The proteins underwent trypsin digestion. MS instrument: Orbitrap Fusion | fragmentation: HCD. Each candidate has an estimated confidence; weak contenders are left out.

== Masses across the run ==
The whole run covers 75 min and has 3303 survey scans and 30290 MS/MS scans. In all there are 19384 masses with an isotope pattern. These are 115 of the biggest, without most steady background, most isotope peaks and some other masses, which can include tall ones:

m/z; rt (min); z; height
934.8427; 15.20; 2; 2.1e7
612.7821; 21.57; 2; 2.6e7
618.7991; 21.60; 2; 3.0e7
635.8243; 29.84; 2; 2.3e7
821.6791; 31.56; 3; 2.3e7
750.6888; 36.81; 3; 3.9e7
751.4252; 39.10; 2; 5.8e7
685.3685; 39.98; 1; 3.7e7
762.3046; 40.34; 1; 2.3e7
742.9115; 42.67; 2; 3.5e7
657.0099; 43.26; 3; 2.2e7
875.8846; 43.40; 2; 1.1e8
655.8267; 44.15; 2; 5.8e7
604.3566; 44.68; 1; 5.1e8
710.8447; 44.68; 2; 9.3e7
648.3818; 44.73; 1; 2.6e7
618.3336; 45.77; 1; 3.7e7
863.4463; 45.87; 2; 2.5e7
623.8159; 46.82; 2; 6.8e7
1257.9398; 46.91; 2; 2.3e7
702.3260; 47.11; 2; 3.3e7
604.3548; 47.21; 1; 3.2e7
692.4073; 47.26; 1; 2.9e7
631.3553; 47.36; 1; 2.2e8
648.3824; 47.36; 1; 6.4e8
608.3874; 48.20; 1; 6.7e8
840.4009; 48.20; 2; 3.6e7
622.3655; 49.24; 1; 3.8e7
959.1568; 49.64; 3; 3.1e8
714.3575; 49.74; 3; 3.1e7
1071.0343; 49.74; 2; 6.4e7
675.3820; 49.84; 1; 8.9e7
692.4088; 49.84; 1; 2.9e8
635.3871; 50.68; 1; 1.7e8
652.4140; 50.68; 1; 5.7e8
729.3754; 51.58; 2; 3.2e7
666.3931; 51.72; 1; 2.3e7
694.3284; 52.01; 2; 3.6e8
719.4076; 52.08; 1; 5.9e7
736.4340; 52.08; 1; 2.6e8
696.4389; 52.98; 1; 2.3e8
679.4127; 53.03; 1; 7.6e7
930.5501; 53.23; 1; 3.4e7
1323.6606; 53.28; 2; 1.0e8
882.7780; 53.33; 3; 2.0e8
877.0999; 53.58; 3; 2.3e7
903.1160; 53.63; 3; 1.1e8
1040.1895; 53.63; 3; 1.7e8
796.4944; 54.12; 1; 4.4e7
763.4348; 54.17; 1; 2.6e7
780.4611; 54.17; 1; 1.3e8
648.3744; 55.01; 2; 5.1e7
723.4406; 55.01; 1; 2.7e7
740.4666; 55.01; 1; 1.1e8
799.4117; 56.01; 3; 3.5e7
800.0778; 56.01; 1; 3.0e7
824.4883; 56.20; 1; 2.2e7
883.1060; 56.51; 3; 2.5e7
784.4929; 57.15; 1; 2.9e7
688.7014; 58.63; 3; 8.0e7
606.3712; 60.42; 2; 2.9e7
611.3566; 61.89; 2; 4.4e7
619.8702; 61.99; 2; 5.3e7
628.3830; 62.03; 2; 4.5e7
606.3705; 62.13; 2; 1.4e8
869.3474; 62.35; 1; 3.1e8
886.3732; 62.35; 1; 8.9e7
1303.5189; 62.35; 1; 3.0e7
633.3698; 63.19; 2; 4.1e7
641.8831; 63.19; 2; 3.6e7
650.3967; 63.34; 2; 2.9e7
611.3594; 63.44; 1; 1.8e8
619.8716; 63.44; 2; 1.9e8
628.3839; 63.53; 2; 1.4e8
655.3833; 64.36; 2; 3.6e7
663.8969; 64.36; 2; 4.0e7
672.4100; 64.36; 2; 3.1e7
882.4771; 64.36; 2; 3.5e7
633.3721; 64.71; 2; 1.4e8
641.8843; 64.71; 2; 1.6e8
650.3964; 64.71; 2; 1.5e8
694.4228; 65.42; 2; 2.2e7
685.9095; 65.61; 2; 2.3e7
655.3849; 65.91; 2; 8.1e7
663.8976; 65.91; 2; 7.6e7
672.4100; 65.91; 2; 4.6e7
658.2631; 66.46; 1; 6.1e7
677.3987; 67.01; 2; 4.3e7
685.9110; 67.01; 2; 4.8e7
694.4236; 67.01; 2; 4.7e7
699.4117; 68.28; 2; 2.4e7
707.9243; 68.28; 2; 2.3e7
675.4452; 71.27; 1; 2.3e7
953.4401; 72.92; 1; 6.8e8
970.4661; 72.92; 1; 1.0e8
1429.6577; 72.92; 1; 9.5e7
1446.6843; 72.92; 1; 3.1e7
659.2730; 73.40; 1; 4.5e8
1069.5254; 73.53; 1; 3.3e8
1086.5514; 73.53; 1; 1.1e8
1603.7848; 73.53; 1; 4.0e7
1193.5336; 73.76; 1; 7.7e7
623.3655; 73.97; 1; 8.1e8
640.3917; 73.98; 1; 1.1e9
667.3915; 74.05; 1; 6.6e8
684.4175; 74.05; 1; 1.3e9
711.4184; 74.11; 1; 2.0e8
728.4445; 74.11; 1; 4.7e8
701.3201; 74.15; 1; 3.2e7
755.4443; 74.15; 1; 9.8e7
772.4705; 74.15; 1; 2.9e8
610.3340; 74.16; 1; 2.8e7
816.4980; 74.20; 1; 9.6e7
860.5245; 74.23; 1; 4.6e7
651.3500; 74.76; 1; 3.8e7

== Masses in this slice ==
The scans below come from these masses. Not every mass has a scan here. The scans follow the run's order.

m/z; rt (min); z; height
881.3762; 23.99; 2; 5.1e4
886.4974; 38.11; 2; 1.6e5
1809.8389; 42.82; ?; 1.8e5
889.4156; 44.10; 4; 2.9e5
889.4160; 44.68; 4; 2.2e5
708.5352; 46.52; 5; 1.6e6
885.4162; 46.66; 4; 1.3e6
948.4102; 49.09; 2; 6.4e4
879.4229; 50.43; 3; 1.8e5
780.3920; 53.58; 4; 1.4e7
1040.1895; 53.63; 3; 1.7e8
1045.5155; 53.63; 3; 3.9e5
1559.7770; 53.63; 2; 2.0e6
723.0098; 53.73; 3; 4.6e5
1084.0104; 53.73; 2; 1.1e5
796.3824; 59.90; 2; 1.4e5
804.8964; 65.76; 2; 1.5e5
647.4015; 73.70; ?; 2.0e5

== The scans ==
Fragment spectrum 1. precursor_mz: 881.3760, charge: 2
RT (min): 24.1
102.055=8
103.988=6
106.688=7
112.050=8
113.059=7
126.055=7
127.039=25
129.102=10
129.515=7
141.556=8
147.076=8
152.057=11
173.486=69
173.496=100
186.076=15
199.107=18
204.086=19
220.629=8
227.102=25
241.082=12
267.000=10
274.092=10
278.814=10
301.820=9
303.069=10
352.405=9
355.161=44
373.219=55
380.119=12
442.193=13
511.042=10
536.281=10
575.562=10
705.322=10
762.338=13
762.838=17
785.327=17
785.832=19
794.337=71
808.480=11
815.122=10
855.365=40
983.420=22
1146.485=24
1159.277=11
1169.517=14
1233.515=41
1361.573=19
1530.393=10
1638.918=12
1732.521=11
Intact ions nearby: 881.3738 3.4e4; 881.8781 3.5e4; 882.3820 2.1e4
Peak annotations: y3+ +PTR at 373.219, y4+ +Y at 536.281, y7+ +GDM[+15.9949] at 855.365, y8+ +Q at 983.420, y9+ +Y at 1146.485, y10+ +S at 1233.515, y11+ +Q at 1361.573, y13++ +PE at 794.337, y10-CH4SO+ at 1169.517, y13-CH4SO++ at 762.338, y13-H2O++ at 785.327, y13-NH3++ at 785.832, a2+ at 147.076, int. PEQ at 355.161, int. SPEQ at 442.193, Imm-E at 102.055, y13-CH4SO++ M+1 at 762.838
ID: SSPEQSYQGDM[+15.9949]YPTR, probability 99%

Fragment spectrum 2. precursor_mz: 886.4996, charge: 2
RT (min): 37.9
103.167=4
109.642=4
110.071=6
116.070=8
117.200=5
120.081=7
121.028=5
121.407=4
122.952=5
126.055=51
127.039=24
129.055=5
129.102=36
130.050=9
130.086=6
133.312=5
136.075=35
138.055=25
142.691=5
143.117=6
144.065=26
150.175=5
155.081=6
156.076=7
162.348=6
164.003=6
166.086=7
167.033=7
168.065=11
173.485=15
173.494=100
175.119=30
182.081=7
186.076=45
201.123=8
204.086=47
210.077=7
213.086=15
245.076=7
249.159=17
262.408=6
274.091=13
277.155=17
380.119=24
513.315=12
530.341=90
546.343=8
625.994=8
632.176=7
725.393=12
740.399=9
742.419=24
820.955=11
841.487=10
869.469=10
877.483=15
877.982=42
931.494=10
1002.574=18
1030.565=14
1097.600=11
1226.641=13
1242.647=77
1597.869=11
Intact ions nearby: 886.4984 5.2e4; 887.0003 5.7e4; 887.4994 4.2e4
Peak annotations: y1+ +R at 175.119, y4+ +LKN at 530.341, y6+ +PD at 742.419, y7+ +V at 841.487, y9+ +QQ at 1097.600, y10+ +E at 1226.641, b2+ +LY at 277.155, b4+ +LR at 546.343, b7+ +EQQ at 931.494, b8+ +V at 1030.565, b10+ +PD at 1242.647, b13+ +LKN at 1597.869, y4-NH3+ at 513.315, y6-NH3+ at 725.393, a2+ at 249.159, a8+ at 1002.574, precursor-H2O++ at 877.483, precursor-NH3++ at 877.982, int. PD at 213.086, Imm-Y at 136.075
ID: LYLREQQVPDLKNR, probability 99%

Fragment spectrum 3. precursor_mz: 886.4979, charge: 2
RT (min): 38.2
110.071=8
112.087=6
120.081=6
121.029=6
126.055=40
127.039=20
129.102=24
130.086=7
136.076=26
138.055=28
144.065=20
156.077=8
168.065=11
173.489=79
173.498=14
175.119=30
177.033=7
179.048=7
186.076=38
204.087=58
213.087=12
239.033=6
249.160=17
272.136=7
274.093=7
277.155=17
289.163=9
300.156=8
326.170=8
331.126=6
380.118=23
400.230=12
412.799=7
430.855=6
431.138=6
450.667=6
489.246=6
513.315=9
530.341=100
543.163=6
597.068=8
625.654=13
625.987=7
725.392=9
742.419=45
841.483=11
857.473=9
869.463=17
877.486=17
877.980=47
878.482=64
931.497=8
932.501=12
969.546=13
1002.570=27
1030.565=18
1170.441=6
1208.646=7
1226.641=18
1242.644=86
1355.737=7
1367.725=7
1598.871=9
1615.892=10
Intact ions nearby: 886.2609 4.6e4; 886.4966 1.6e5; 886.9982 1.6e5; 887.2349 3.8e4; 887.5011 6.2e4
The same precursor as scan 2 and at about the same time. Shared peaks include that scan's b7+, b8+, b10+, y1+, y4+, y6+, y7+ and y10+.
Peak annotations: y1+ +R at 175.119, y2+ +N at 289.163, y4+ +LK at 530.341, y6+ +PD at 742.419, y7+ +V at 841.483, y8+ +Q at 969.546, y10+ +EQ at 1226.641, b2+ +LY at 277.155, b7+ at 931.497, b8+ +V at 1030.565, b10+ +PD at 1242.644, b11+ +L at 1355.737, y2-NH3+ at 272.136, y3-NH3+ at 400.230, y4-NH3+ at 513.315, y6-NH3+ at 725.392, y10-H2O+ at 1208.646, a2+ at 249.160, a8+ at 1002.570, precursor-H2O++ at 877.486, precursor-NH3++ at 877.980, int. PD at 213.087, int. PDL at 326.170, Imm-R-NH3 at 112.087, Imm-Y at 136.076, precursor-NH3++ M+1 at 878.482
ID: LYLREQQVPDLKNR, probability 99%

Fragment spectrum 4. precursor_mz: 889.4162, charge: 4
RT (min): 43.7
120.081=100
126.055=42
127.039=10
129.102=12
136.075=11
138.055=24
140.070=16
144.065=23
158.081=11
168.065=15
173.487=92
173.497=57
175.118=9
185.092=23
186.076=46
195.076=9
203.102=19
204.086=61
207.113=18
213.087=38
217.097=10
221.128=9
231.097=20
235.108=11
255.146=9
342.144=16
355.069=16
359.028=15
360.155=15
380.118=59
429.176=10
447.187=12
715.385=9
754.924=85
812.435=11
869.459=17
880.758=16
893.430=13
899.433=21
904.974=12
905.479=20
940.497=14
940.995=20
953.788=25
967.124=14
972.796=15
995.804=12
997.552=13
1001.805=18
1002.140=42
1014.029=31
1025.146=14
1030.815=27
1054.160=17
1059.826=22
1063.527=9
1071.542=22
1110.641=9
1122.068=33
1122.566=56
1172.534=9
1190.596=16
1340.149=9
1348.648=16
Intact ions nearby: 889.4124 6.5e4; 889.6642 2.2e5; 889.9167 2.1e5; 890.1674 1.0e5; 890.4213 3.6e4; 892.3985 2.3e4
Peak annotations: y1+ +R at 175.118, y6+ at 715.385, y9+ +PGK at 997.552, y10+ +L at 1110.641, y14++ at 754.924, y15++ +D at 812.435, y16++ +N at 869.459, y17++ +A at 904.974, y18++ +A at 940.497, y19++ +F at 1014.029, y20++ +D at 1071.542, y21++ +T at 1122.068, y22++ +H at 1190.596, y26++ at 1348.648, y26+++ at 899.433, y27+++ +Y at 953.788, y28+++ +G at 972.796, y29+++ +S at 1001.805, y30+++ +S at 1030.815, y31+++ +S at 1059.826, b2+ +ET at 231.097, y2-NH3+ at 255.146, b2-H2O+ at 213.087, b3-H2O+ at 360.155, b4-H2O+ at 447.187, a2+ at 203.102, int. FS-CO at 207.113, int. FS-H2O at 217.097, int. FS at 235.108, Imm-F at 120.081, Imm-Y at 136.075, y17++ M+1 at 905.479, y18++ M+1 at 940.995, y29+++ M+1 at 1002.140, y21++ M+1 at 1122.566
ID: ETFSSSGYGGSDHTDFAANDGGQRLPGKGW[+15.9949]IAPR, probability 45%; ETFSSSGYGGSDHTDFAANDGGQRLP[+15.9949]GKGWIAPR, probability 20%

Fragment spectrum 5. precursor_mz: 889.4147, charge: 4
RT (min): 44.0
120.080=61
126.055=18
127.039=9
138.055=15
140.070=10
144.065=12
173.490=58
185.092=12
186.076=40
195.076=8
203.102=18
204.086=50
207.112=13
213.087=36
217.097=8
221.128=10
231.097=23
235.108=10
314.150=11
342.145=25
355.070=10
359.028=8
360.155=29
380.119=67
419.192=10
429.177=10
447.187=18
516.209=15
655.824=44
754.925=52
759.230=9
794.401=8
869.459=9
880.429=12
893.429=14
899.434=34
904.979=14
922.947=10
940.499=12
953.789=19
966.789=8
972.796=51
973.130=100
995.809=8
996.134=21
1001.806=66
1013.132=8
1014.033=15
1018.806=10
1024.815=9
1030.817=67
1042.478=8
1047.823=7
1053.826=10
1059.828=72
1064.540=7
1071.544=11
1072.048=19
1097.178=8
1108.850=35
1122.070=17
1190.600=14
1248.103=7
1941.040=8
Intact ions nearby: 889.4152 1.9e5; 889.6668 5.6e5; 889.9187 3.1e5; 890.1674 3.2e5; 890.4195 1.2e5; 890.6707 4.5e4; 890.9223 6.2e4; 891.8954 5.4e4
Peak annotations: y14++ at 754.925, y16++ +ND at 869.459, y17++ +A at 904.979, y18++ +A at 940.499, y19++ +F at 1014.033, y20++ +D at 1071.544, y21++ +T at 1122.070, y22++ +H at 1190.600, y23++ +D at 1248.103, y25+++ +GS at 880.429, y26+++ +G at 899.434, y27+++ +Y at 953.789, y28+++ +G at 972.796, y29+++ +S at 1001.806, y30+++ +S at 1030.817, y31+++ +S at 1059.828, y32+++ +F at 1108.850, b2+ +ET at 231.097, b2-H2O+ at 213.087, b3-H2O+ at 360.155, b4-H2O+ at 447.187, a2+ at 203.102, int. FS-CO at 207.112, int. FS-H2O at 217.097, int. FS at 235.108, Imm-F at 120.080, y28+++ M+1 at 973.130, y20++ M+1 at 1072.048
ID: ETFSSSGYGGSDHTDFAANDGGQRLP[+15.9949]GKGWIAPR, probability 55%; ETFSSSGYGGSDHTDFAANDGGQRLPGKGW[+15.9949]IAPR, probability 5%

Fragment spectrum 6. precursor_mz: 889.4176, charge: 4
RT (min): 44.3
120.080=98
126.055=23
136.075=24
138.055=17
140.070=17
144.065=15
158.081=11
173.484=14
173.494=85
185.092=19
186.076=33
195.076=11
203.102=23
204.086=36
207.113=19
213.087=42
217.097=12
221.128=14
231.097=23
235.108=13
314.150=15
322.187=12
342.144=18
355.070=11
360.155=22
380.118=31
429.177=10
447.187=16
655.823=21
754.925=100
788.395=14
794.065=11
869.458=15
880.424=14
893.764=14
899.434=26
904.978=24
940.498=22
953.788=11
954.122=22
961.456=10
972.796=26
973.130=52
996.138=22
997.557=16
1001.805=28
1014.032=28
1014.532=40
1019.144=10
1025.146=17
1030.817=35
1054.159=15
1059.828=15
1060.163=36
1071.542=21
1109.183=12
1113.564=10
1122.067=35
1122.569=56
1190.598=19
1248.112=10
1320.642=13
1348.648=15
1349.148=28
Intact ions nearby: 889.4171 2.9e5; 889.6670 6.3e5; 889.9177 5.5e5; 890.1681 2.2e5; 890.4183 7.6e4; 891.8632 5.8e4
Peak annotations: y9+ at 997.557, y14++ at 754.925, y16++ +ND at 869.458, y17++ +A at 904.978, y18++ +A at 940.498, y19++ +F at 1014.032, y20++ +D at 1071.542, y21++ +T at 1122.067, y22++ +H at 1190.598, y22+++ at 794.065, y23++ +D at 1248.112, y25+++ +GS at 880.424, y26++ +G at 1348.648, y26+++ at 899.434, y27+++ +Y at 953.788, y28+++ +G at 972.796, y29+++ +S at 1001.805, y30+++ +S at 1030.817, y31+++ +S at 1059.828, b2+ +ET at 231.097, y21-NH3++ at 1113.564, b2-H2O+ at 213.087, b3-H2O+ at 360.155, b4-H2O+ at 447.187, a2+ at 203.102, int. FS-CO at 207.113, int. FS-H2O at 217.097, int. FS at 235.108, Imm-F at 120.080, Imm-Y at 136.075, y27+++ M+1 at 954.122, y28+++ M+1 at 973.130, y19++ M+1 at 1014.532, y31+++ M+1 at 1060.163, y21++ M+1 at 1122.569, y26++ M+1 at 1349.148
ID: ETFSSSGYGGSDHTDFAANDGGQRLP[+15.9949]GKGWIAPR, probability 65%; ETFSSSGYGGSDHTDFAANDGGQRLPGKGW[+15.9949]IAPR, probability 5%

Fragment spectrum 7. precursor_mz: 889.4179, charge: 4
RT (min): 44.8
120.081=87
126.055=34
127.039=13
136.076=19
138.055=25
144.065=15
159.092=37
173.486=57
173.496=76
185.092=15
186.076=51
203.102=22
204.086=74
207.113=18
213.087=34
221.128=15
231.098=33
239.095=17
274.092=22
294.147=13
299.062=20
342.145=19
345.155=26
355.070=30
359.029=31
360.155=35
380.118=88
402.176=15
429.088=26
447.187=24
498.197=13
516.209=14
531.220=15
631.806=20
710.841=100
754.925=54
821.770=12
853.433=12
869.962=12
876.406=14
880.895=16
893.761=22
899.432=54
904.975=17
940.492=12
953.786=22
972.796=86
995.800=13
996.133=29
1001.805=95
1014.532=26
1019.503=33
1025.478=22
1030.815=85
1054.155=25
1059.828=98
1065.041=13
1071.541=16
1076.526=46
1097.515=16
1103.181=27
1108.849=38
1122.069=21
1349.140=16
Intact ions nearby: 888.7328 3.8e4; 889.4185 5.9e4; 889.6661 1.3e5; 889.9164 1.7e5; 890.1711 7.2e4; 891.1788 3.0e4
Peak annotations: y14++ at 754.925, y17++ +AND at 904.975, y18++ +A at 940.492, y20++ +DF at 1071.541, y21++ +T at 1122.069, y26+++ at 899.432, y27+++ +Y at 953.786, y28+++ +G at 972.796, y29+++ +S at 1001.805, y30+++ +S at 1030.815, y31+++ +S at 1059.828, y32+++ +F at 1108.849, b2+ +ET at 231.098, b2-H2O+ at 213.087, b3-H2O+ at 360.155, b4-H2O+ at 447.187, a2+ at 203.102, Imm-F at 120.081, Imm-Y at 136.076, Imm-W at 159.092
ID: ETFSSSGYGGSDHTDFAANDGGQRLP[+15.9949]GKGWIAPR, probability 30%

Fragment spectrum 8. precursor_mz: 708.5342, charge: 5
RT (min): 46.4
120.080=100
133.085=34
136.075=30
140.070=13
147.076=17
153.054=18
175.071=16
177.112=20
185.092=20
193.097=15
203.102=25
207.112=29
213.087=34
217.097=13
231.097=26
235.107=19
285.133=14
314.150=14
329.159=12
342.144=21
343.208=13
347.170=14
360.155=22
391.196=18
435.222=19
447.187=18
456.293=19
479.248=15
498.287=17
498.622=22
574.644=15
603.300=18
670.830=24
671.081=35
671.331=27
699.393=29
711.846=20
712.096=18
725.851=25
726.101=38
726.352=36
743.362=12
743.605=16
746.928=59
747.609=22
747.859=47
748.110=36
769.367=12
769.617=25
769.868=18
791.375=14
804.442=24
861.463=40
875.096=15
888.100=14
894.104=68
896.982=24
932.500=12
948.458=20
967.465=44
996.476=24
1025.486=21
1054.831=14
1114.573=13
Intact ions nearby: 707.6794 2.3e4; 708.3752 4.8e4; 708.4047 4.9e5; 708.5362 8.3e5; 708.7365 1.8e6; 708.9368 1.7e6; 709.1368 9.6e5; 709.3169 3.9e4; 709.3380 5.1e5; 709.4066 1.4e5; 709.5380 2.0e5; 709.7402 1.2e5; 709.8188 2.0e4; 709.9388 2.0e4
Peak annotations: y3+ +APR at 343.208, y4+ +I at 456.293, y6+ +GW at 699.393, y14++ at 746.928, y14+++ at 498.287, y15++ +D at 804.442, y16++ +N at 861.463, y16+++ at 574.644, y17++ +A at 896.982, y18++ +A at 932.500, y25+++ at 875.096, y26+++ +G at 894.104, y27+++ +Y at 948.458, y28+++ +G at 967.465, y29+++ +S at 996.476, y30+++ +S at 1025.486, b2+ +ET at 231.097, b2-H2O+ at 213.087, b3-H2O+ at 360.155, b4-H2O+ at 447.187, a2+ at 203.102, int. SS-CO at 147.076, int. SS at 175.071, int. FS-CO at 207.112, int. FS-H2O at 217.097, int. FS at 235.107, Imm-F at 120.080, Imm-Y at 136.075, y14+++ M+1 at 498.622
ID: ETFSSSGYGGSDHTDFAANDGGQRLPGKGWIAPR, probability 90%

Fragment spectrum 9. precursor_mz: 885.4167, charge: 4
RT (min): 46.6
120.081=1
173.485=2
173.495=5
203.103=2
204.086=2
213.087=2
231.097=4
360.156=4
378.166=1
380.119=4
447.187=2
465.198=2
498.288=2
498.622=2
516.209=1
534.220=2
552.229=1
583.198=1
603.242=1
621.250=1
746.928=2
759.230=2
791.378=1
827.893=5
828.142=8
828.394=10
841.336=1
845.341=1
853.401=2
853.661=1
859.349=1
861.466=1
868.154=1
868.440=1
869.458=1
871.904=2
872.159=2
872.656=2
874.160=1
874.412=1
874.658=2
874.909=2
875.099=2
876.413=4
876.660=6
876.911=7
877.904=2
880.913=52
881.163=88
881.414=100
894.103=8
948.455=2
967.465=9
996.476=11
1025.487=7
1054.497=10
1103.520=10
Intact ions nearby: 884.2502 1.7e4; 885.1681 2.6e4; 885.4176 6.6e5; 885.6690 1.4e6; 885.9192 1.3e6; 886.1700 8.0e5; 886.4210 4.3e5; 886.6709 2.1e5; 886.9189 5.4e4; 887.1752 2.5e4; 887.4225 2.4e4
The same neutral mass as scan 8, at another charge and at about the same time. Shared peaks include scan 8's y14+++, y16++, y25+++, y26+++, y27+++, y28+++, y29+++ and y30+++.
Peak annotations: y14++ at 746.928, y14+++ at 498.288, y16++ +ND at 861.466, y25+++ at 875.099, y26+++ +G at 894.103, y27+++ +Y at 948.455, y28+++ +G at 967.465, y29+++ +S at 996.476, y30+++ +S at 1025.487, y31+++ +S at 1054.497, y32+++ +F at 1103.520, y32++++ at 827.893, b2+ +ET at 231.097, b3+ +F at 378.166, b4+ +S at 465.198, b5+ +S at 552.229, b8+ +SGY at 859.349, b2-H2O+ at 213.087, b3-H2O+ at 360.156, b4-H2O+ at 447.187, b5-H2O+ at 534.220, b6-H2O+ at 621.250, b8-H2O+ at 841.336, a2+ at 203.103, precursor-H2O++++ at 880.913, precursor-NH3++++ at 881.163, Imm-F at 120.081, y14+++ M+1 at 498.622, y32++++ M+1 at 828.142, y32++++ M+2 at 828.394, precursor-NH3++++ M+1 at 881.414
ID: ETFSSSGYGGSDHTDFAANDGGQRLPGKGWIAPR, probability 90%

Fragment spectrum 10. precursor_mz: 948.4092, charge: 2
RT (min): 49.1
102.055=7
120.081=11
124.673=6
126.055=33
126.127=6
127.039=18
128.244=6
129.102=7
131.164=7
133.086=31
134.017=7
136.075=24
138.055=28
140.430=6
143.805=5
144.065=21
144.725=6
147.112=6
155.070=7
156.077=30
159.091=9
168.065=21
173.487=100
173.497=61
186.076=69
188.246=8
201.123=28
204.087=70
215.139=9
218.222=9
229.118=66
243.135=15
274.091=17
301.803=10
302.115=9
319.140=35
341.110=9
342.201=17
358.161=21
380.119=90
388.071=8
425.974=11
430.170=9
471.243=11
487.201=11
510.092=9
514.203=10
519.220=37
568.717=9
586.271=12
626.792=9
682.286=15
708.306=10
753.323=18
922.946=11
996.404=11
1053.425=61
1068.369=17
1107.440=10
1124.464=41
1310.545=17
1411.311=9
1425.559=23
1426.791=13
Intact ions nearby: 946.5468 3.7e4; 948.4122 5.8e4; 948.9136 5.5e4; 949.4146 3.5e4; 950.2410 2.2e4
Peak annotations: y1+ +H at 156.077, y2+ +Y at 319.140, y4+ +AE at 519.220, y5+ +Y at 682.286, y6+ +A at 753.323, y8+ +NE at 996.404, y9+ +G at 1053.425, y10+ +A at 1124.464, y11+ +W at 1310.545, y12+ +D at 1425.559, b2+ +VE at 229.118, b3+ +L at 342.201, b4+ +E at 471.243, b5+ +D at 586.271, y3-H2O+ at 430.170, y10-NH3+ at 1107.440, a2+ at 201.123, int. LED at 358.161, int. ELED at 487.201, Imm-E at 102.055, Imm-Y at 136.075, Imm-W at 159.091
ID: VELEDWAGNEAYAEYH, probability 99%

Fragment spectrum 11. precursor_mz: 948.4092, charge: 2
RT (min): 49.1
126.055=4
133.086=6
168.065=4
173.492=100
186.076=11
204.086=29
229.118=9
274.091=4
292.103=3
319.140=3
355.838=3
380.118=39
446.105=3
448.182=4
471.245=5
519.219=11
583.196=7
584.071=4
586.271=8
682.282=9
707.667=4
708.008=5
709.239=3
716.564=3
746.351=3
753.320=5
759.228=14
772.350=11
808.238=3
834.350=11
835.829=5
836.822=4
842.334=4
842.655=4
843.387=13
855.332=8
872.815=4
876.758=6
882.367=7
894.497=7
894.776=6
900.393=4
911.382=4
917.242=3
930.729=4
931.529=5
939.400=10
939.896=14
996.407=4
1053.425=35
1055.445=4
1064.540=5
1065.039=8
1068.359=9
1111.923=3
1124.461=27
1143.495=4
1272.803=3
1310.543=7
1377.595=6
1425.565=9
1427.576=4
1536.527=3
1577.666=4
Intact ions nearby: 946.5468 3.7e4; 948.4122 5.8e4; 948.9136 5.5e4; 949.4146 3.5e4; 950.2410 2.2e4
Same precursor as scan 10 and at about the same time. Recurring here: that scan's y4+, y5+, y6+, y8+, y9+, y10+, y11+ and y12+.
Peak annotations: y2+ +YH at 319.140, y3+ +E at 448.182, y4+ +A at 519.219, y5+ +Y at 682.282, y6+ +A at 753.320, y7+ +E at 882.367, y8+ +N at 996.407, y9+ +G at 1053.425, y10+ +A at 1124.461, y11+ +W at 1310.543, y12+ +D at 1425.565, y14++ +LE at 834.350, b2+ +VE at 229.118, b4+ +LE at 471.245, b5+ +D at 586.271, b6+ +W at 772.350, b7+ +A at 843.387, b10+ +GNE at 1143.495, b12+ +AY at 1377.595, b14+ +AE at 1577.666, precursor-H2O++ at 939.400, precursor-NH3++ at 939.896
ID: VELEDWAGNEAYAEYH, probability 99%

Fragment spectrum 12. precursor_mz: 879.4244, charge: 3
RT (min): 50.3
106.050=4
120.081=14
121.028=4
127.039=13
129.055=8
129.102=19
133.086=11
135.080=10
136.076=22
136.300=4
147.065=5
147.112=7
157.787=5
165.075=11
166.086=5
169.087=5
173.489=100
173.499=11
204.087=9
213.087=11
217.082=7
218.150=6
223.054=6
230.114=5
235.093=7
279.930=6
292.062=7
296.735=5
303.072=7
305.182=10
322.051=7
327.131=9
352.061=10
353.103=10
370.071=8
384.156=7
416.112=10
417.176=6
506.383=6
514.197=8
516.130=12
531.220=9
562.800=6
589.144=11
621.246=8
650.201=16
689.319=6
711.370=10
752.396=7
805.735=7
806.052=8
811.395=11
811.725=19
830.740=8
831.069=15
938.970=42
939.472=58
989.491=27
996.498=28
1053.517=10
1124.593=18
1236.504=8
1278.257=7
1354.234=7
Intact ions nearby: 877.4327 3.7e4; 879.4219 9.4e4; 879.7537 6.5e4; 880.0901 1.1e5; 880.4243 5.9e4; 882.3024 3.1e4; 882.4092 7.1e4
Peak annotations: y1+ +K at 147.112, y2+ +A at 218.150, y3+ +S at 305.182, y7+ at 711.370, y9+ +DI at 939.472, y10+ +G at 996.498, y11+ +K at 1124.593, y11++ at 562.800, y17++ at 938.970, y18++ +T at 989.491, y19++ +Q at 1053.517, y22+++ +PDN at 811.395, b4+ at 417.176, b5+ +N at 531.220, b11+ at 1236.504, y1-H2O+ at 129.102, b5-NH3+ at 514.197, int. PDN at 327.131, Imm-F at 120.081, Imm-Y at 136.076, y22+++ M+1 at 811.725
ID: FGPDNQTPDYTYLKGDITAAYSAK, probability 99%

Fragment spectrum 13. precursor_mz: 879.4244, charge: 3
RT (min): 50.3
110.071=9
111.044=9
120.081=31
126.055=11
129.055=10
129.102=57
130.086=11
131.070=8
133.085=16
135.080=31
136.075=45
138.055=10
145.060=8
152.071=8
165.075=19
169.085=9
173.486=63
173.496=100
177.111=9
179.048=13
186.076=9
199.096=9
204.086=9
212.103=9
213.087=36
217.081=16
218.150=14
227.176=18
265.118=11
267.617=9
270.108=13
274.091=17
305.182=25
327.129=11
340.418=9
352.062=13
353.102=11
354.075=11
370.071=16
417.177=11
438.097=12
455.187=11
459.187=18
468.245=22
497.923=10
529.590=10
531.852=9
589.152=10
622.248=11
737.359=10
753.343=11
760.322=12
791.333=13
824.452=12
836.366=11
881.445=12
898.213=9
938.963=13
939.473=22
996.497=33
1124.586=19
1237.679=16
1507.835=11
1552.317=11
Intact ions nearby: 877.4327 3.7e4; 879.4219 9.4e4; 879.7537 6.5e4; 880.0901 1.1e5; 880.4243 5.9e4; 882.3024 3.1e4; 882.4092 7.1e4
Same precursor as scan 12 and at about the same time. The peaks in common include scan 12's b4+, y2+, y3+, y9+, y10+, y11+ and y17++.
Peak annotations: y2+ +AK at 218.150, y3+ +S at 305.182, y4+ +Y at 468.245, y8+ at 824.452, y9+ +D at 939.473, y10+ +G at 996.497, y11+ +K at 1124.586, y12+ +L at 1237.679, y17++ at 938.963, b4+ at 417.177, b7+ +NQT at 760.322, y1-H2O+ at 129.102, y1-NH3+ at 130.086, y16-H2O++ at 881.445, int. GPD at 270.108, int. PDN at 327.129, int. PDNQ at 455.187, int. PDYTYL at 753.343, Imm-F at 120.081, Imm-Y at 136.075
ID: FGPDNQTPDYTYLKGDITAAYSAK, probability 90%

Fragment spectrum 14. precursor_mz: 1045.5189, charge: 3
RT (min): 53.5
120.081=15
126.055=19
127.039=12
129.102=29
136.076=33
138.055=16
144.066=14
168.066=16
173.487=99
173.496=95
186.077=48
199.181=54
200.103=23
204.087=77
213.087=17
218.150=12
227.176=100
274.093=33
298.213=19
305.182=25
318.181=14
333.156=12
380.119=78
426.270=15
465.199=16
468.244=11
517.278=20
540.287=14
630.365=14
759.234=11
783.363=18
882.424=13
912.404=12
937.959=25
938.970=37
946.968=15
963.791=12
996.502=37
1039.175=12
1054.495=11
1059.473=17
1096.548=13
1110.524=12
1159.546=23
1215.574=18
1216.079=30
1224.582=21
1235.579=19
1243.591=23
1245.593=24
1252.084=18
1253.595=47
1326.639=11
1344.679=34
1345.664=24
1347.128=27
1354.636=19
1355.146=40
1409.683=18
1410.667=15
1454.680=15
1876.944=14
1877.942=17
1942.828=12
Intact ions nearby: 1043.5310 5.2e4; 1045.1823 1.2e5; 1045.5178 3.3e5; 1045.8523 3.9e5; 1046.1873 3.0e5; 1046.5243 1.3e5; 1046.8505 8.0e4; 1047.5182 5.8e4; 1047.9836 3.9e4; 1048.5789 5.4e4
Peak annotations: y2+ +AK at 218.150, y3+ +S at 305.182, y4+ +Y at 468.244, y10+ at 996.502, y17+ at 1876.944, y17++ at 938.970, y20++ +NQT at 1110.524, y22++ +P[+15.9949]D at 1224.582, y24++ +FG at 1326.639, y25++ +G at 1355.146, y27++ +AQ at 1454.680, b2+ +IL at 227.176, b3+ +A at 298.213, b4+ +Q at 426.270, b6+ +GF at 630.365, y1-H2O+ at 129.102, y21-NH3++ at 1159.546, y22-H2O++ at 1215.574, y22-NH3++ at 1216.079, y26-NH3++ at 1410.667, a2+ at 199.181, int. QGF at 333.156, Imm-F at 120.081, Imm-Y at 136.076, y17+ M+1 at 1877.942
ID: ILAQGFGP[+15.9949]DNQTPDYTYLKGDITAAYSAK, probability 35%

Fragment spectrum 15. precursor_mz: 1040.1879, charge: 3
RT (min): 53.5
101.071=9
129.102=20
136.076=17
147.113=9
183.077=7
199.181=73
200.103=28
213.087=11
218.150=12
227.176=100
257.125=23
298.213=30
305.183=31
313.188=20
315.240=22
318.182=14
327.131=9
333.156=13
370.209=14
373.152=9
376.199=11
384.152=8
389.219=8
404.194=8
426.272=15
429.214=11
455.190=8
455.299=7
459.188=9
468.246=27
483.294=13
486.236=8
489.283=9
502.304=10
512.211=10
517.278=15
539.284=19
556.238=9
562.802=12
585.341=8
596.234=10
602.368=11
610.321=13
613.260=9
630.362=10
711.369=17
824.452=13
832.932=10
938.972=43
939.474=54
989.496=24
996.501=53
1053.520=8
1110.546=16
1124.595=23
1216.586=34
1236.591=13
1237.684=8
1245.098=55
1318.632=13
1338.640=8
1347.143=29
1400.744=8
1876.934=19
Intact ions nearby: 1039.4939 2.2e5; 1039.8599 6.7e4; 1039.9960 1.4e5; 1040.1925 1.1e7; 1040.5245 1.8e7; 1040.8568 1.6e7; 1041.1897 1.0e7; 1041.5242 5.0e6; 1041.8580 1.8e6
Compared with scan 12, this peptide measures about 482.29 Da heavier. Recurring here: that scan's y7+, y9+, y10+, y11+, y11++, y17++, y18++ and y19++.
Peak annotations: y1+ +K at 147.113, y2+ +A at 218.150, y3+ +S at 305.183, y4+ +Y at 468.246, y5+ +A at 539.284, y6+ +A at 610.321, y7+ +T at 711.369, y8+ +I at 824.452, y9+ +D at 939.474, y10+ +G at 996.501, y11+ +K at 1124.595, y11++ at 562.802, y12+ +L at 1237.684, y13+ +Y at 1400.744, y15++ +YT at 832.932, y17+ +PD at 1876.934, y17++ at 938.972, y18++ +T at 989.496, y19++ +Q at 1053.520, y20++ +N at 1110.546, y22++ +PD at 1216.586, y23++ +G at 1245.098, y24++ +F at 1318.632, y25++ +G at 1347.143, b2+ +IL at 227.176, b3+ +A at 298.213, b4+ +Q at 426.272, b5+ +G at 483.294, b6+ +F at 630.362, y1-H2O+ at 129.102, y23-NH3++ at 1236.591, y25-NH3++ at 1338.640, a2+ at 199.181, a5+ at 455.299, a6+ at 602.368, int. AQ at 200.103, int. PD at 213.087, int. AQG at 257.125, int. LAQ at 313.188, int. PDN at 327.131, int. QGF at 333.156, int. LAQG at 370.209, int. GPDN at 384.152, int. AQGF at 404.194, int. PDNQ at 455.190, int. PDNQT at 556.238, Imm-Q at 101.071, Imm-Y at 136.076
ID: ILAQGFGPDNQTPDYTYLKGDITAAYSAK, probability 99%

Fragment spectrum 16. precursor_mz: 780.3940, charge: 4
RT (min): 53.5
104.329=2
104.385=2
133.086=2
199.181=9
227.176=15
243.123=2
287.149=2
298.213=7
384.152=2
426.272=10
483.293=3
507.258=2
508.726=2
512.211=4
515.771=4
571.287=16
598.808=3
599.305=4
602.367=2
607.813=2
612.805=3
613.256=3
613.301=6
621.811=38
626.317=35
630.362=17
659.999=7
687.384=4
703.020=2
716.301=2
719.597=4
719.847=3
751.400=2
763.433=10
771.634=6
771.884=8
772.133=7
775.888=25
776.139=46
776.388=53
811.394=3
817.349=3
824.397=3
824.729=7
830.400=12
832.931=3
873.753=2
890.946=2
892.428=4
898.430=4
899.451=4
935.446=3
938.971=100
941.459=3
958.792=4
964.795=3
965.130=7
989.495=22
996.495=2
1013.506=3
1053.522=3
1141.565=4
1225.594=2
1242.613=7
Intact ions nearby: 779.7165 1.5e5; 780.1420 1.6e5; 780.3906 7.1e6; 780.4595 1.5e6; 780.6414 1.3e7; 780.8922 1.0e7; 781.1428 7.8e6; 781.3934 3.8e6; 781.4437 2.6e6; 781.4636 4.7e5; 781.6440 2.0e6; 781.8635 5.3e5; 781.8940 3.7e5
Same neutral mass as scan 15, in a different charge state and at about the same time. Shared peaks include that scan's b4+, b5+, b6+, y10+, y15++, y17++, y18++ and y19++.
Peak annotations: y10+ at 996.495, y14++ at 751.400, y15++ +Y at 832.931, y17++ +PD at 938.971, y17+++ at 626.317, y18++ +T at 989.495, y18+++ at 659.999, y19++ +Q at 1053.522, y22+++ +PDN at 811.394, y23+++ +G at 830.400, y25+++ +GF at 898.430, y27+++ +AQ at 964.795, b2+ +IL at 227.176, b3+ +A at 298.213, b4+ +Q at 426.272, b5+ +G at 483.293, b6+ +F at 630.362, b7+ +G at 687.384, b10+ +PDN at 1013.506, b11+ +Q at 1141.565, b12+ +T at 1242.613, b12-NH3+ at 1225.594, a2+ at 199.181, a6+ at 602.367, precursor-H2O++++ at 775.888, precursor-NH3++++ at 776.139, int. GPDN at 384.152, precursor-NH3++++ M+1 at 776.388, y27+++ M+1 at 965.130
ID: ILAQGFGPDNQTPDYTYLKGDITAAYSAK, probability 90%

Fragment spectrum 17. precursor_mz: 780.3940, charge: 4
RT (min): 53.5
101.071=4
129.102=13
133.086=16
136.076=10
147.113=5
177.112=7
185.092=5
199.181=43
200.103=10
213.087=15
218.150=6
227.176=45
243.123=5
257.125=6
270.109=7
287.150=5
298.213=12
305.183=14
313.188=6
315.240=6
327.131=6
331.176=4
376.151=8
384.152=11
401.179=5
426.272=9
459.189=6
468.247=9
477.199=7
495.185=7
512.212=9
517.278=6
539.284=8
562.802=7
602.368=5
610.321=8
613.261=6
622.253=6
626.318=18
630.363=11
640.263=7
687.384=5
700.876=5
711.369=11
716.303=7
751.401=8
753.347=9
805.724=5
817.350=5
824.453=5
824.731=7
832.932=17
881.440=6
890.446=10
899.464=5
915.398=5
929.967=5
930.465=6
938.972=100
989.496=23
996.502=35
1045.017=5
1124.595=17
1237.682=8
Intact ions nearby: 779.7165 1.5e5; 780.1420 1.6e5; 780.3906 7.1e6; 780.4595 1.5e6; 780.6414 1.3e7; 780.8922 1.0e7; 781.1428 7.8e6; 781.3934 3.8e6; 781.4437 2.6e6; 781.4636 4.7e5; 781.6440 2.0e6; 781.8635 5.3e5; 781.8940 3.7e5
Same precursor as scan 16 and at about the same time. The peaks in common include scan 16's b6+, b7+, y10+, y14++, y15++, y17++, y17+++ and y18++.
Peak annotations: y1+ +K at 147.113, y2+ +A at 218.150, y3+ +S at 305.183, y4+ +Y at 468.247, y5+ +A at 539.284, y6+ +A at 610.321, y7+ +T at 711.369, y8+ +I at 824.453, y10+ +GD at 996.502, y11+ +K at 1124.595, y11++ at 562.802, y12+ +L at 1237.682, y13++ +Y at 700.876, y14++ +T at 751.401, y15++ +Y at 832.932, y16++ +D at 890.446, y17++ +P at 938.972, y17+++ at 626.318, y18++ +T at 989.496, b2+ +IL at 227.176, b3+ +A at 298.213, b4+ +Q at 426.272, b6+ +GF at 630.363, b7+ +G at 687.384, b9+ +PD at 899.464, y1-H2O+ at 129.102, y17-H2O++ at 929.967, y17-NH3++ at 930.465, y19-NH3++ at 1045.017, a2+ at 199.181, a6+ at 602.368, int. PD-CO at 185.092, int. AQ at 200.103, int. PD at 213.087, int. AQG at 257.125, int. GPD at 270.109, int. LAQ at 313.188, int. PDN at 327.131, int. PDY at 376.151, int. GPDN at 384.152, int. TPDY at 477.199, int. PDYTY at 640.263, int. PDYTYL at 753.347, Imm-Q at 101.071, Imm-Y at 136.076
ID: ILAQGFGPDNQTPDYTYLKGDITAAYSAK, probability 99%

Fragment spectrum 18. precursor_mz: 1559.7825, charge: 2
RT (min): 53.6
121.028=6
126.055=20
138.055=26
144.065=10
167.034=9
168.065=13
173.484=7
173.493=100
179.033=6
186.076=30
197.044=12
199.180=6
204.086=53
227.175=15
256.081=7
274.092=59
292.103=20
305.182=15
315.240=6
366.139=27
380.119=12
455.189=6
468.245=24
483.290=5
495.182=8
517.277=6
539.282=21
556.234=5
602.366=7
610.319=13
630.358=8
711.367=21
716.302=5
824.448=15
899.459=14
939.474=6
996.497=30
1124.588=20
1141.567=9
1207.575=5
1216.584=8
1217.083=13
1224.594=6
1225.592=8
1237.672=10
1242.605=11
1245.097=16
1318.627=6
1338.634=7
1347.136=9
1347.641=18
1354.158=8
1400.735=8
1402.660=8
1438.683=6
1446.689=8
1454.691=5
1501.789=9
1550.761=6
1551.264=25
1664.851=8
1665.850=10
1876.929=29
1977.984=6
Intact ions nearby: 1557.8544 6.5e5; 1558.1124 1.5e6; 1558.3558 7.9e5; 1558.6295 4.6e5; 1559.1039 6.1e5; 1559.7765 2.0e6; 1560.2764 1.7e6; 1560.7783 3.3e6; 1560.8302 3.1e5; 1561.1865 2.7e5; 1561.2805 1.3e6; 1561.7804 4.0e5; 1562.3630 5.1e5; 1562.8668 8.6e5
Same neutral mass as scan 16, at another charge and at about the same time. Shared peaks include that scan's b2+, b5+, b6+, b11+, b12+ and y10+.
Peak annotations: y3+ +SAK at 305.182, y4+ +Y at 468.245, y5+ +A at 539.282, y6+ +A at 610.319, y7+ +T at 711.367, y8+ +I at 824.448, y9+ +D at 939.474, y10+ +G at 996.497, y11+ +K at 1124.588, y12+ +L at 1237.672, y13+ +Y at 1400.735, y14+ +T at 1501.789, y15+ +Y at 1664.851, y17+ +PD at 1876.929, y18+ +T at 1977.984, y22++ at 1216.584, y23++ +G at 1245.097, y24++ +F at 1318.627, y25++ +G at 1347.136, y27++ +AQ at 1446.689, b2+ +IL at 227.175, b5+ +AQG at 483.290, b6+ +F at 630.358, b9+ +GPD at 899.459, b11+ +NQ at 1141.567, b12+ +T at 1242.605, b14+ +PD at 1454.691, y22-H2O++ at 1207.575, y25-NH3++ at 1338.634, y26-NH3++ at 1402.660, b12-H2O+ at 1224.594, b12-NH3+ at 1225.592, a2+ at 199.180, a6+ at 602.366, precursor-H2O++ at 1550.761, precursor-NH3++ at 1551.264, int. PDNQ at 455.189, int. PDNQT at 556.234, y22++ M+1 at 1217.083, y25++ M+1 at 1347.641, y15+ M+1 at 1665.850
ID: ILAQGFGPDNQTPDYTYLKGDITAAYSAK, probability 99%

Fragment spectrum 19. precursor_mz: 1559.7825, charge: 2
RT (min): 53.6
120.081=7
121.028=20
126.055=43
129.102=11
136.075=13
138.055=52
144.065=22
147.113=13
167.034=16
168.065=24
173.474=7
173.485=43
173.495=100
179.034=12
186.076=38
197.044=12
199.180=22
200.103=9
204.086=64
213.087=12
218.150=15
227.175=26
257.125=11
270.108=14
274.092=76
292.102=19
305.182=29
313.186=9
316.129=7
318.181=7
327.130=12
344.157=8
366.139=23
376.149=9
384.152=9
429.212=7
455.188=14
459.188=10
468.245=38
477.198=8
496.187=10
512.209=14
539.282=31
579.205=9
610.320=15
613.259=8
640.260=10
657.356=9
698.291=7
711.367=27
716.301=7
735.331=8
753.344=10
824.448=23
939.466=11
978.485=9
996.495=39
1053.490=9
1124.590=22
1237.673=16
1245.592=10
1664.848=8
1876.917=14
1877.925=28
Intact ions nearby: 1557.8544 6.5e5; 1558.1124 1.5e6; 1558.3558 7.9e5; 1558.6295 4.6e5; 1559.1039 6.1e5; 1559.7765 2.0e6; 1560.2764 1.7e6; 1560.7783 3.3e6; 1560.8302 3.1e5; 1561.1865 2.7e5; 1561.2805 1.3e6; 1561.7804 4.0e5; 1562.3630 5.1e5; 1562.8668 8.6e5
The same precursor as scan 18 and at about the same time. Shared peaks include scan 18's y7+, y8+, y9+, y10+, y11+, y12+, y15+ and y17+.
Peak annotations: y1+ +K at 147.113, y2+ +A at 218.150, y3+ +S at 305.182, y4+ +Y at 468.245, y5+ +A at 539.282, y6+ +A at 610.320, y7+ +T at 711.367, y8+ +I at 824.448, y9+ +D at 939.466, y10+ +G at 996.495, y11+ +K at 1124.590, y12+ +L at 1237.673, y15+ +YTY at 1664.848, y17+ +PD at 1876.917, b2+ +IL at 227.175, y1-H2O+ at 129.102, y10-H2O+ at 978.485, a2+ at 199.180, int. AQG at 257.125, int. GPD at 270.108, int. LAQ at 313.186, int. PDN at 327.130, int. NQT at 344.157, int. PDY at 376.149, int. GPDN at 384.152, int. PDNQ at 455.188, int. TPDY at 477.198, int. PDYTY at 640.260, int. PDYTYL at 753.344, Imm-F at 120.081, Imm-Y at 136.075, y17+ M+1 at 1877.925
ID: ILAQGFGPDNQTPDYTYLKGDITAAYSAK, probability 99%

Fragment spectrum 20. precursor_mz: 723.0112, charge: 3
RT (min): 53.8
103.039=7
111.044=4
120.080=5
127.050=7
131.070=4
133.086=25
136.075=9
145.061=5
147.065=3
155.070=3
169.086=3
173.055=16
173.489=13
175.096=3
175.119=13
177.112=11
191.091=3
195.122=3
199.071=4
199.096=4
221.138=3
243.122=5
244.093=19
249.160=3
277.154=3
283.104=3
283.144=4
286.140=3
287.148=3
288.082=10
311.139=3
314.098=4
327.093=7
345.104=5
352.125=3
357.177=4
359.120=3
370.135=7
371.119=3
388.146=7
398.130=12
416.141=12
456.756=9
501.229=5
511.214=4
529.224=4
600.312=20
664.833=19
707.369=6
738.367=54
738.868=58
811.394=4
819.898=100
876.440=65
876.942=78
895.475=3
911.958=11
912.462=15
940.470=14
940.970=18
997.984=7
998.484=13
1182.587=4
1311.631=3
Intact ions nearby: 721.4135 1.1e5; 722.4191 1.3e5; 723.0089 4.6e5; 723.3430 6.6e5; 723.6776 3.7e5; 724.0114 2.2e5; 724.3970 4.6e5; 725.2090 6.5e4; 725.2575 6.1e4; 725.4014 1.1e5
Peak annotations: y1+ +R at 175.119, y7++ at 456.756, y10++ +GTE at 600.312, y11++ +E at 664.833, y12++ +F at 738.367, y13++ +Y at 819.898, y14++ +L at 876.440, y15++ +A at 911.958, y16++ +G at 940.470, y17++ +D at 997.984, b2+ +GD at 173.055, b3+ +D at 288.082, b4+ +G at 345.104, b5+ +A at 416.141, b6+ +L at 529.224, y7-NH3+ at 895.475, y10-NH3+ at 1182.587, y11-NH3+ at 1311.631, b4-H2O+ at 327.093, b5-H2O+ at 398.130, b6-H2O+ at 511.214, a2+ at 145.061, a5+ at 388.146, a6+ at 501.229, int. DGA at 244.093, int. LY-CO at 249.160, int. LY at 277.154, int. YF-CO at 283.144, int. YF at 311.139, int. DGAL at 357.177, int. DDGA at 359.120, Imm-F at 120.080, Imm-Y at 136.075, y12++ M+1 at 738.868, y14++ M+1 at 876.942, y15++ M+1 at 912.462, y16++ M+1 at 940.970, y17++ M+1 at 998.484
ID: GDDGALYFEGTEGTYRFLR, probability 99%

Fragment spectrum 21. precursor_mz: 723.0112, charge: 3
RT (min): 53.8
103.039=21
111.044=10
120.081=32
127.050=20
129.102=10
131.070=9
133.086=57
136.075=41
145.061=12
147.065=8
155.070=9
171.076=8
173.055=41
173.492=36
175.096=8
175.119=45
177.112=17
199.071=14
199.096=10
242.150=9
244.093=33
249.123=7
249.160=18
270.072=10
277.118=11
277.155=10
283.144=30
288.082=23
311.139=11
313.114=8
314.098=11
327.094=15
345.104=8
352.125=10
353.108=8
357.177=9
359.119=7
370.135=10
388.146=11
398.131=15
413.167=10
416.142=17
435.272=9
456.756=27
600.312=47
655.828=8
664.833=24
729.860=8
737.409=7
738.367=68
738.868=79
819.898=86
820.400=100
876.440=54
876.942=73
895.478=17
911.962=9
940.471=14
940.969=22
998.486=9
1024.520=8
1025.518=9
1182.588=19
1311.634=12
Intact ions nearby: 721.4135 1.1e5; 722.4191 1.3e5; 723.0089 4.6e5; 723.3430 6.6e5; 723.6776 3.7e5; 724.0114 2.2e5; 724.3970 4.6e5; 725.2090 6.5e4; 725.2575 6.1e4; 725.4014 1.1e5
The same precursor as scan 20 and at about the same time. Recurring here: that scan's y7++, y10++, y11++, y12++, y13++, y14++, y15++ and y16++.
Peak annotations: y1+ +R at 175.119, y3+ +FL at 435.272, y7++ at 456.756, y10++ +GTE at 600.312, y11++ +E at 664.833, y12++ +F at 738.367, y13++ +Y at 819.898, y14++ +L at 876.440, y15++ +A at 911.962, y16++ +G at 940.471, b2+ +GD at 173.055, b3+ +D at 288.082, b4+ +G at 345.104, b5+ +A at 416.142, y5-NH3+ at 737.409, y7-NH3+ at 895.478, y8-NH3+ at 1024.520, y10-NH3+ at 1182.588, y11-NH3+ at 1311.634, y11-H2O++ at 655.828, y12-NH3++ at 729.860, b3-H2O+ at 270.072, b4-H2O+ at 327.094, b5-H2O+ at 398.131, a2+ at 145.061, a5+ at 388.146, int. GAL at 242.150, int. DGA at 244.093, int. FE-CO at 249.123, int. LY-CO at 249.160, int. FE at 277.118, int. LY at 277.155, int. YF-CO at 283.144, int. YF at 311.139, int. DGAL at 357.177, int. DDGA at 359.119, Imm-F at 120.081, Imm-Y at 136.075, y12++ M+1 at 738.868, y13++ M+1 at 820.400, y14++ M+1 at 876.942, y16++ M+1 at 940.969, y8-NH3+ M+1 at 1025.518
ID: GDDGALYFEGTEGTYRFLR, probability 99%

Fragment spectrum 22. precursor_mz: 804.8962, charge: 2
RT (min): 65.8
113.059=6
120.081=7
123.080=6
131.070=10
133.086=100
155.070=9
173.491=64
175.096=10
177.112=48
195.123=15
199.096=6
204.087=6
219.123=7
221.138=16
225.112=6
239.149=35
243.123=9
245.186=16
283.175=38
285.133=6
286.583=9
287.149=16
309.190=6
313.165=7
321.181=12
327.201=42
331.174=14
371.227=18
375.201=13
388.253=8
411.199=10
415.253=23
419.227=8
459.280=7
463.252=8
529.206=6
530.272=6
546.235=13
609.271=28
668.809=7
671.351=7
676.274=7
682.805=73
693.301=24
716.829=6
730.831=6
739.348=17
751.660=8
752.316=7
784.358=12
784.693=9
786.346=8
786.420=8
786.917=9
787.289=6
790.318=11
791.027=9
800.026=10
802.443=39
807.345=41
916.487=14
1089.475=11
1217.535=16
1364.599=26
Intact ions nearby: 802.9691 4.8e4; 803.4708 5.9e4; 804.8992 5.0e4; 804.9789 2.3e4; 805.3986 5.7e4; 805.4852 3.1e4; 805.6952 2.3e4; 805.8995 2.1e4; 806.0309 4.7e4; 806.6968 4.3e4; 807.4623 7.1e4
Peak annotations: y2+ +IL at 245.186, y7+ at 802.443, y8+ +N at 916.487, b6+ at 546.235, b7+ +F at 693.301, b8+ +N at 807.345, b11+ +PGQ at 1089.475, b12+ +Q at 1217.535, b13+ +F at 1364.599, b6-NH3+ at 529.206, b7-NH3+ at 676.274, b8-NH3+ at 790.318, int. PGQQ at 411.199, int. PGQQFI at 671.351, Imm-F at 120.081
ID: M[+15.9949]GAGNVFNPGQQFIL, probability 90%

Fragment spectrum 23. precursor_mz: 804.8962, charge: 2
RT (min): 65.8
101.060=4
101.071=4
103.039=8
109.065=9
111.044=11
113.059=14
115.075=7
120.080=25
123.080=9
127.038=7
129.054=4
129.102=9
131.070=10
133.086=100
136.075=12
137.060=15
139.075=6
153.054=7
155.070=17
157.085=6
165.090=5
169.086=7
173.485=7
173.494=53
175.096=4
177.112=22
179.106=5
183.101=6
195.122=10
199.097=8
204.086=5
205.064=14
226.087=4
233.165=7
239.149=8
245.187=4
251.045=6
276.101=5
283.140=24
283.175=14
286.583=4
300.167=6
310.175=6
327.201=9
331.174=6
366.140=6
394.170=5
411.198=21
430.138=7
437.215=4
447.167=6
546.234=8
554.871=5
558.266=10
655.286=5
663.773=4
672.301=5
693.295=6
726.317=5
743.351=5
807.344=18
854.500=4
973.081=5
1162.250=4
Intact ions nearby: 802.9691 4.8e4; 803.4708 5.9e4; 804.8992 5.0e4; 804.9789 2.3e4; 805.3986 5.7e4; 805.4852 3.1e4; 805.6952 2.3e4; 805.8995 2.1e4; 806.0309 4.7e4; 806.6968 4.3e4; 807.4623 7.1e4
Same precursor as scan 22 and at about the same time. Shared peaks include that scan's b6+, b7+, b8+ and y2+.
Peak annotations: y2+ +IL at 245.187, b2+ +M[+15.9949]G at 205.064, b3+ +A at 276.101, b5+ +GN at 447.167, b6+ +V at 546.234, b7+ +F at 693.295, b8+ +N at 807.344, b5-NH3+ at 430.138, b8-CH4SO+ at 743.351, Imm-Q at 101.071, Imm-F at 120.080
ID: M[+15.9949]GAGNVFNPGQQFIL, probability 85%

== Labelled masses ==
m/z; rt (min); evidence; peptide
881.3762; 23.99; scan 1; SSPEQSYQGDM[+15.9949]YPTR
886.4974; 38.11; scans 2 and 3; LYLREQQVPDLKNR
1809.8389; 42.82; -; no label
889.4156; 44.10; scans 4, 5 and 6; ETFSSSGYGGSDHTDFAANDGGQRLP[+15.9949]GKGWIAPR (uncertain)
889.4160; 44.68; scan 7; ETFSSSGYGGSDHTDFAANDGGQRLP[+15.9949]GKGWIAPR (only a guess)
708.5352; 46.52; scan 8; ETFSSSGYGGSDHTDFAANDGGQRLPGKGWIAPR
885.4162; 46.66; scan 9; ETFSSSGYGGSDHTDFAANDGGQRLPGKGWIAPR
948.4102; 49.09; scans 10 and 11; VELEDWAGNEAYAEYH
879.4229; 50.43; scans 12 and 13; FGPDNQTPDYTYLKGDITAAYSAK
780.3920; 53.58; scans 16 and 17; ILAQGFGPDNQTPDYTYLKGDITAAYSAK
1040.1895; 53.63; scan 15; ILAQGFGPDNQTPDYTYLKGDITAAYSAK
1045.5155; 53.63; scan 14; ILAQGFGP[+15.9949]DNQTPDYTYLKGDITAAYSAK (only a guess)
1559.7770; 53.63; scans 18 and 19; ILAQGFGPDNQTPDYTYLKGDITAAYSAK
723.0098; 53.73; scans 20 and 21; GDDGALYFEGTEGTYRFLR
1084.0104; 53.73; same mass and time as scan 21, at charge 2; GDDGALYFEGTEGTYRFLR
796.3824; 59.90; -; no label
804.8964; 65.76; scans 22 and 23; M[+15.9949]GAGNVFNPGQQFIL
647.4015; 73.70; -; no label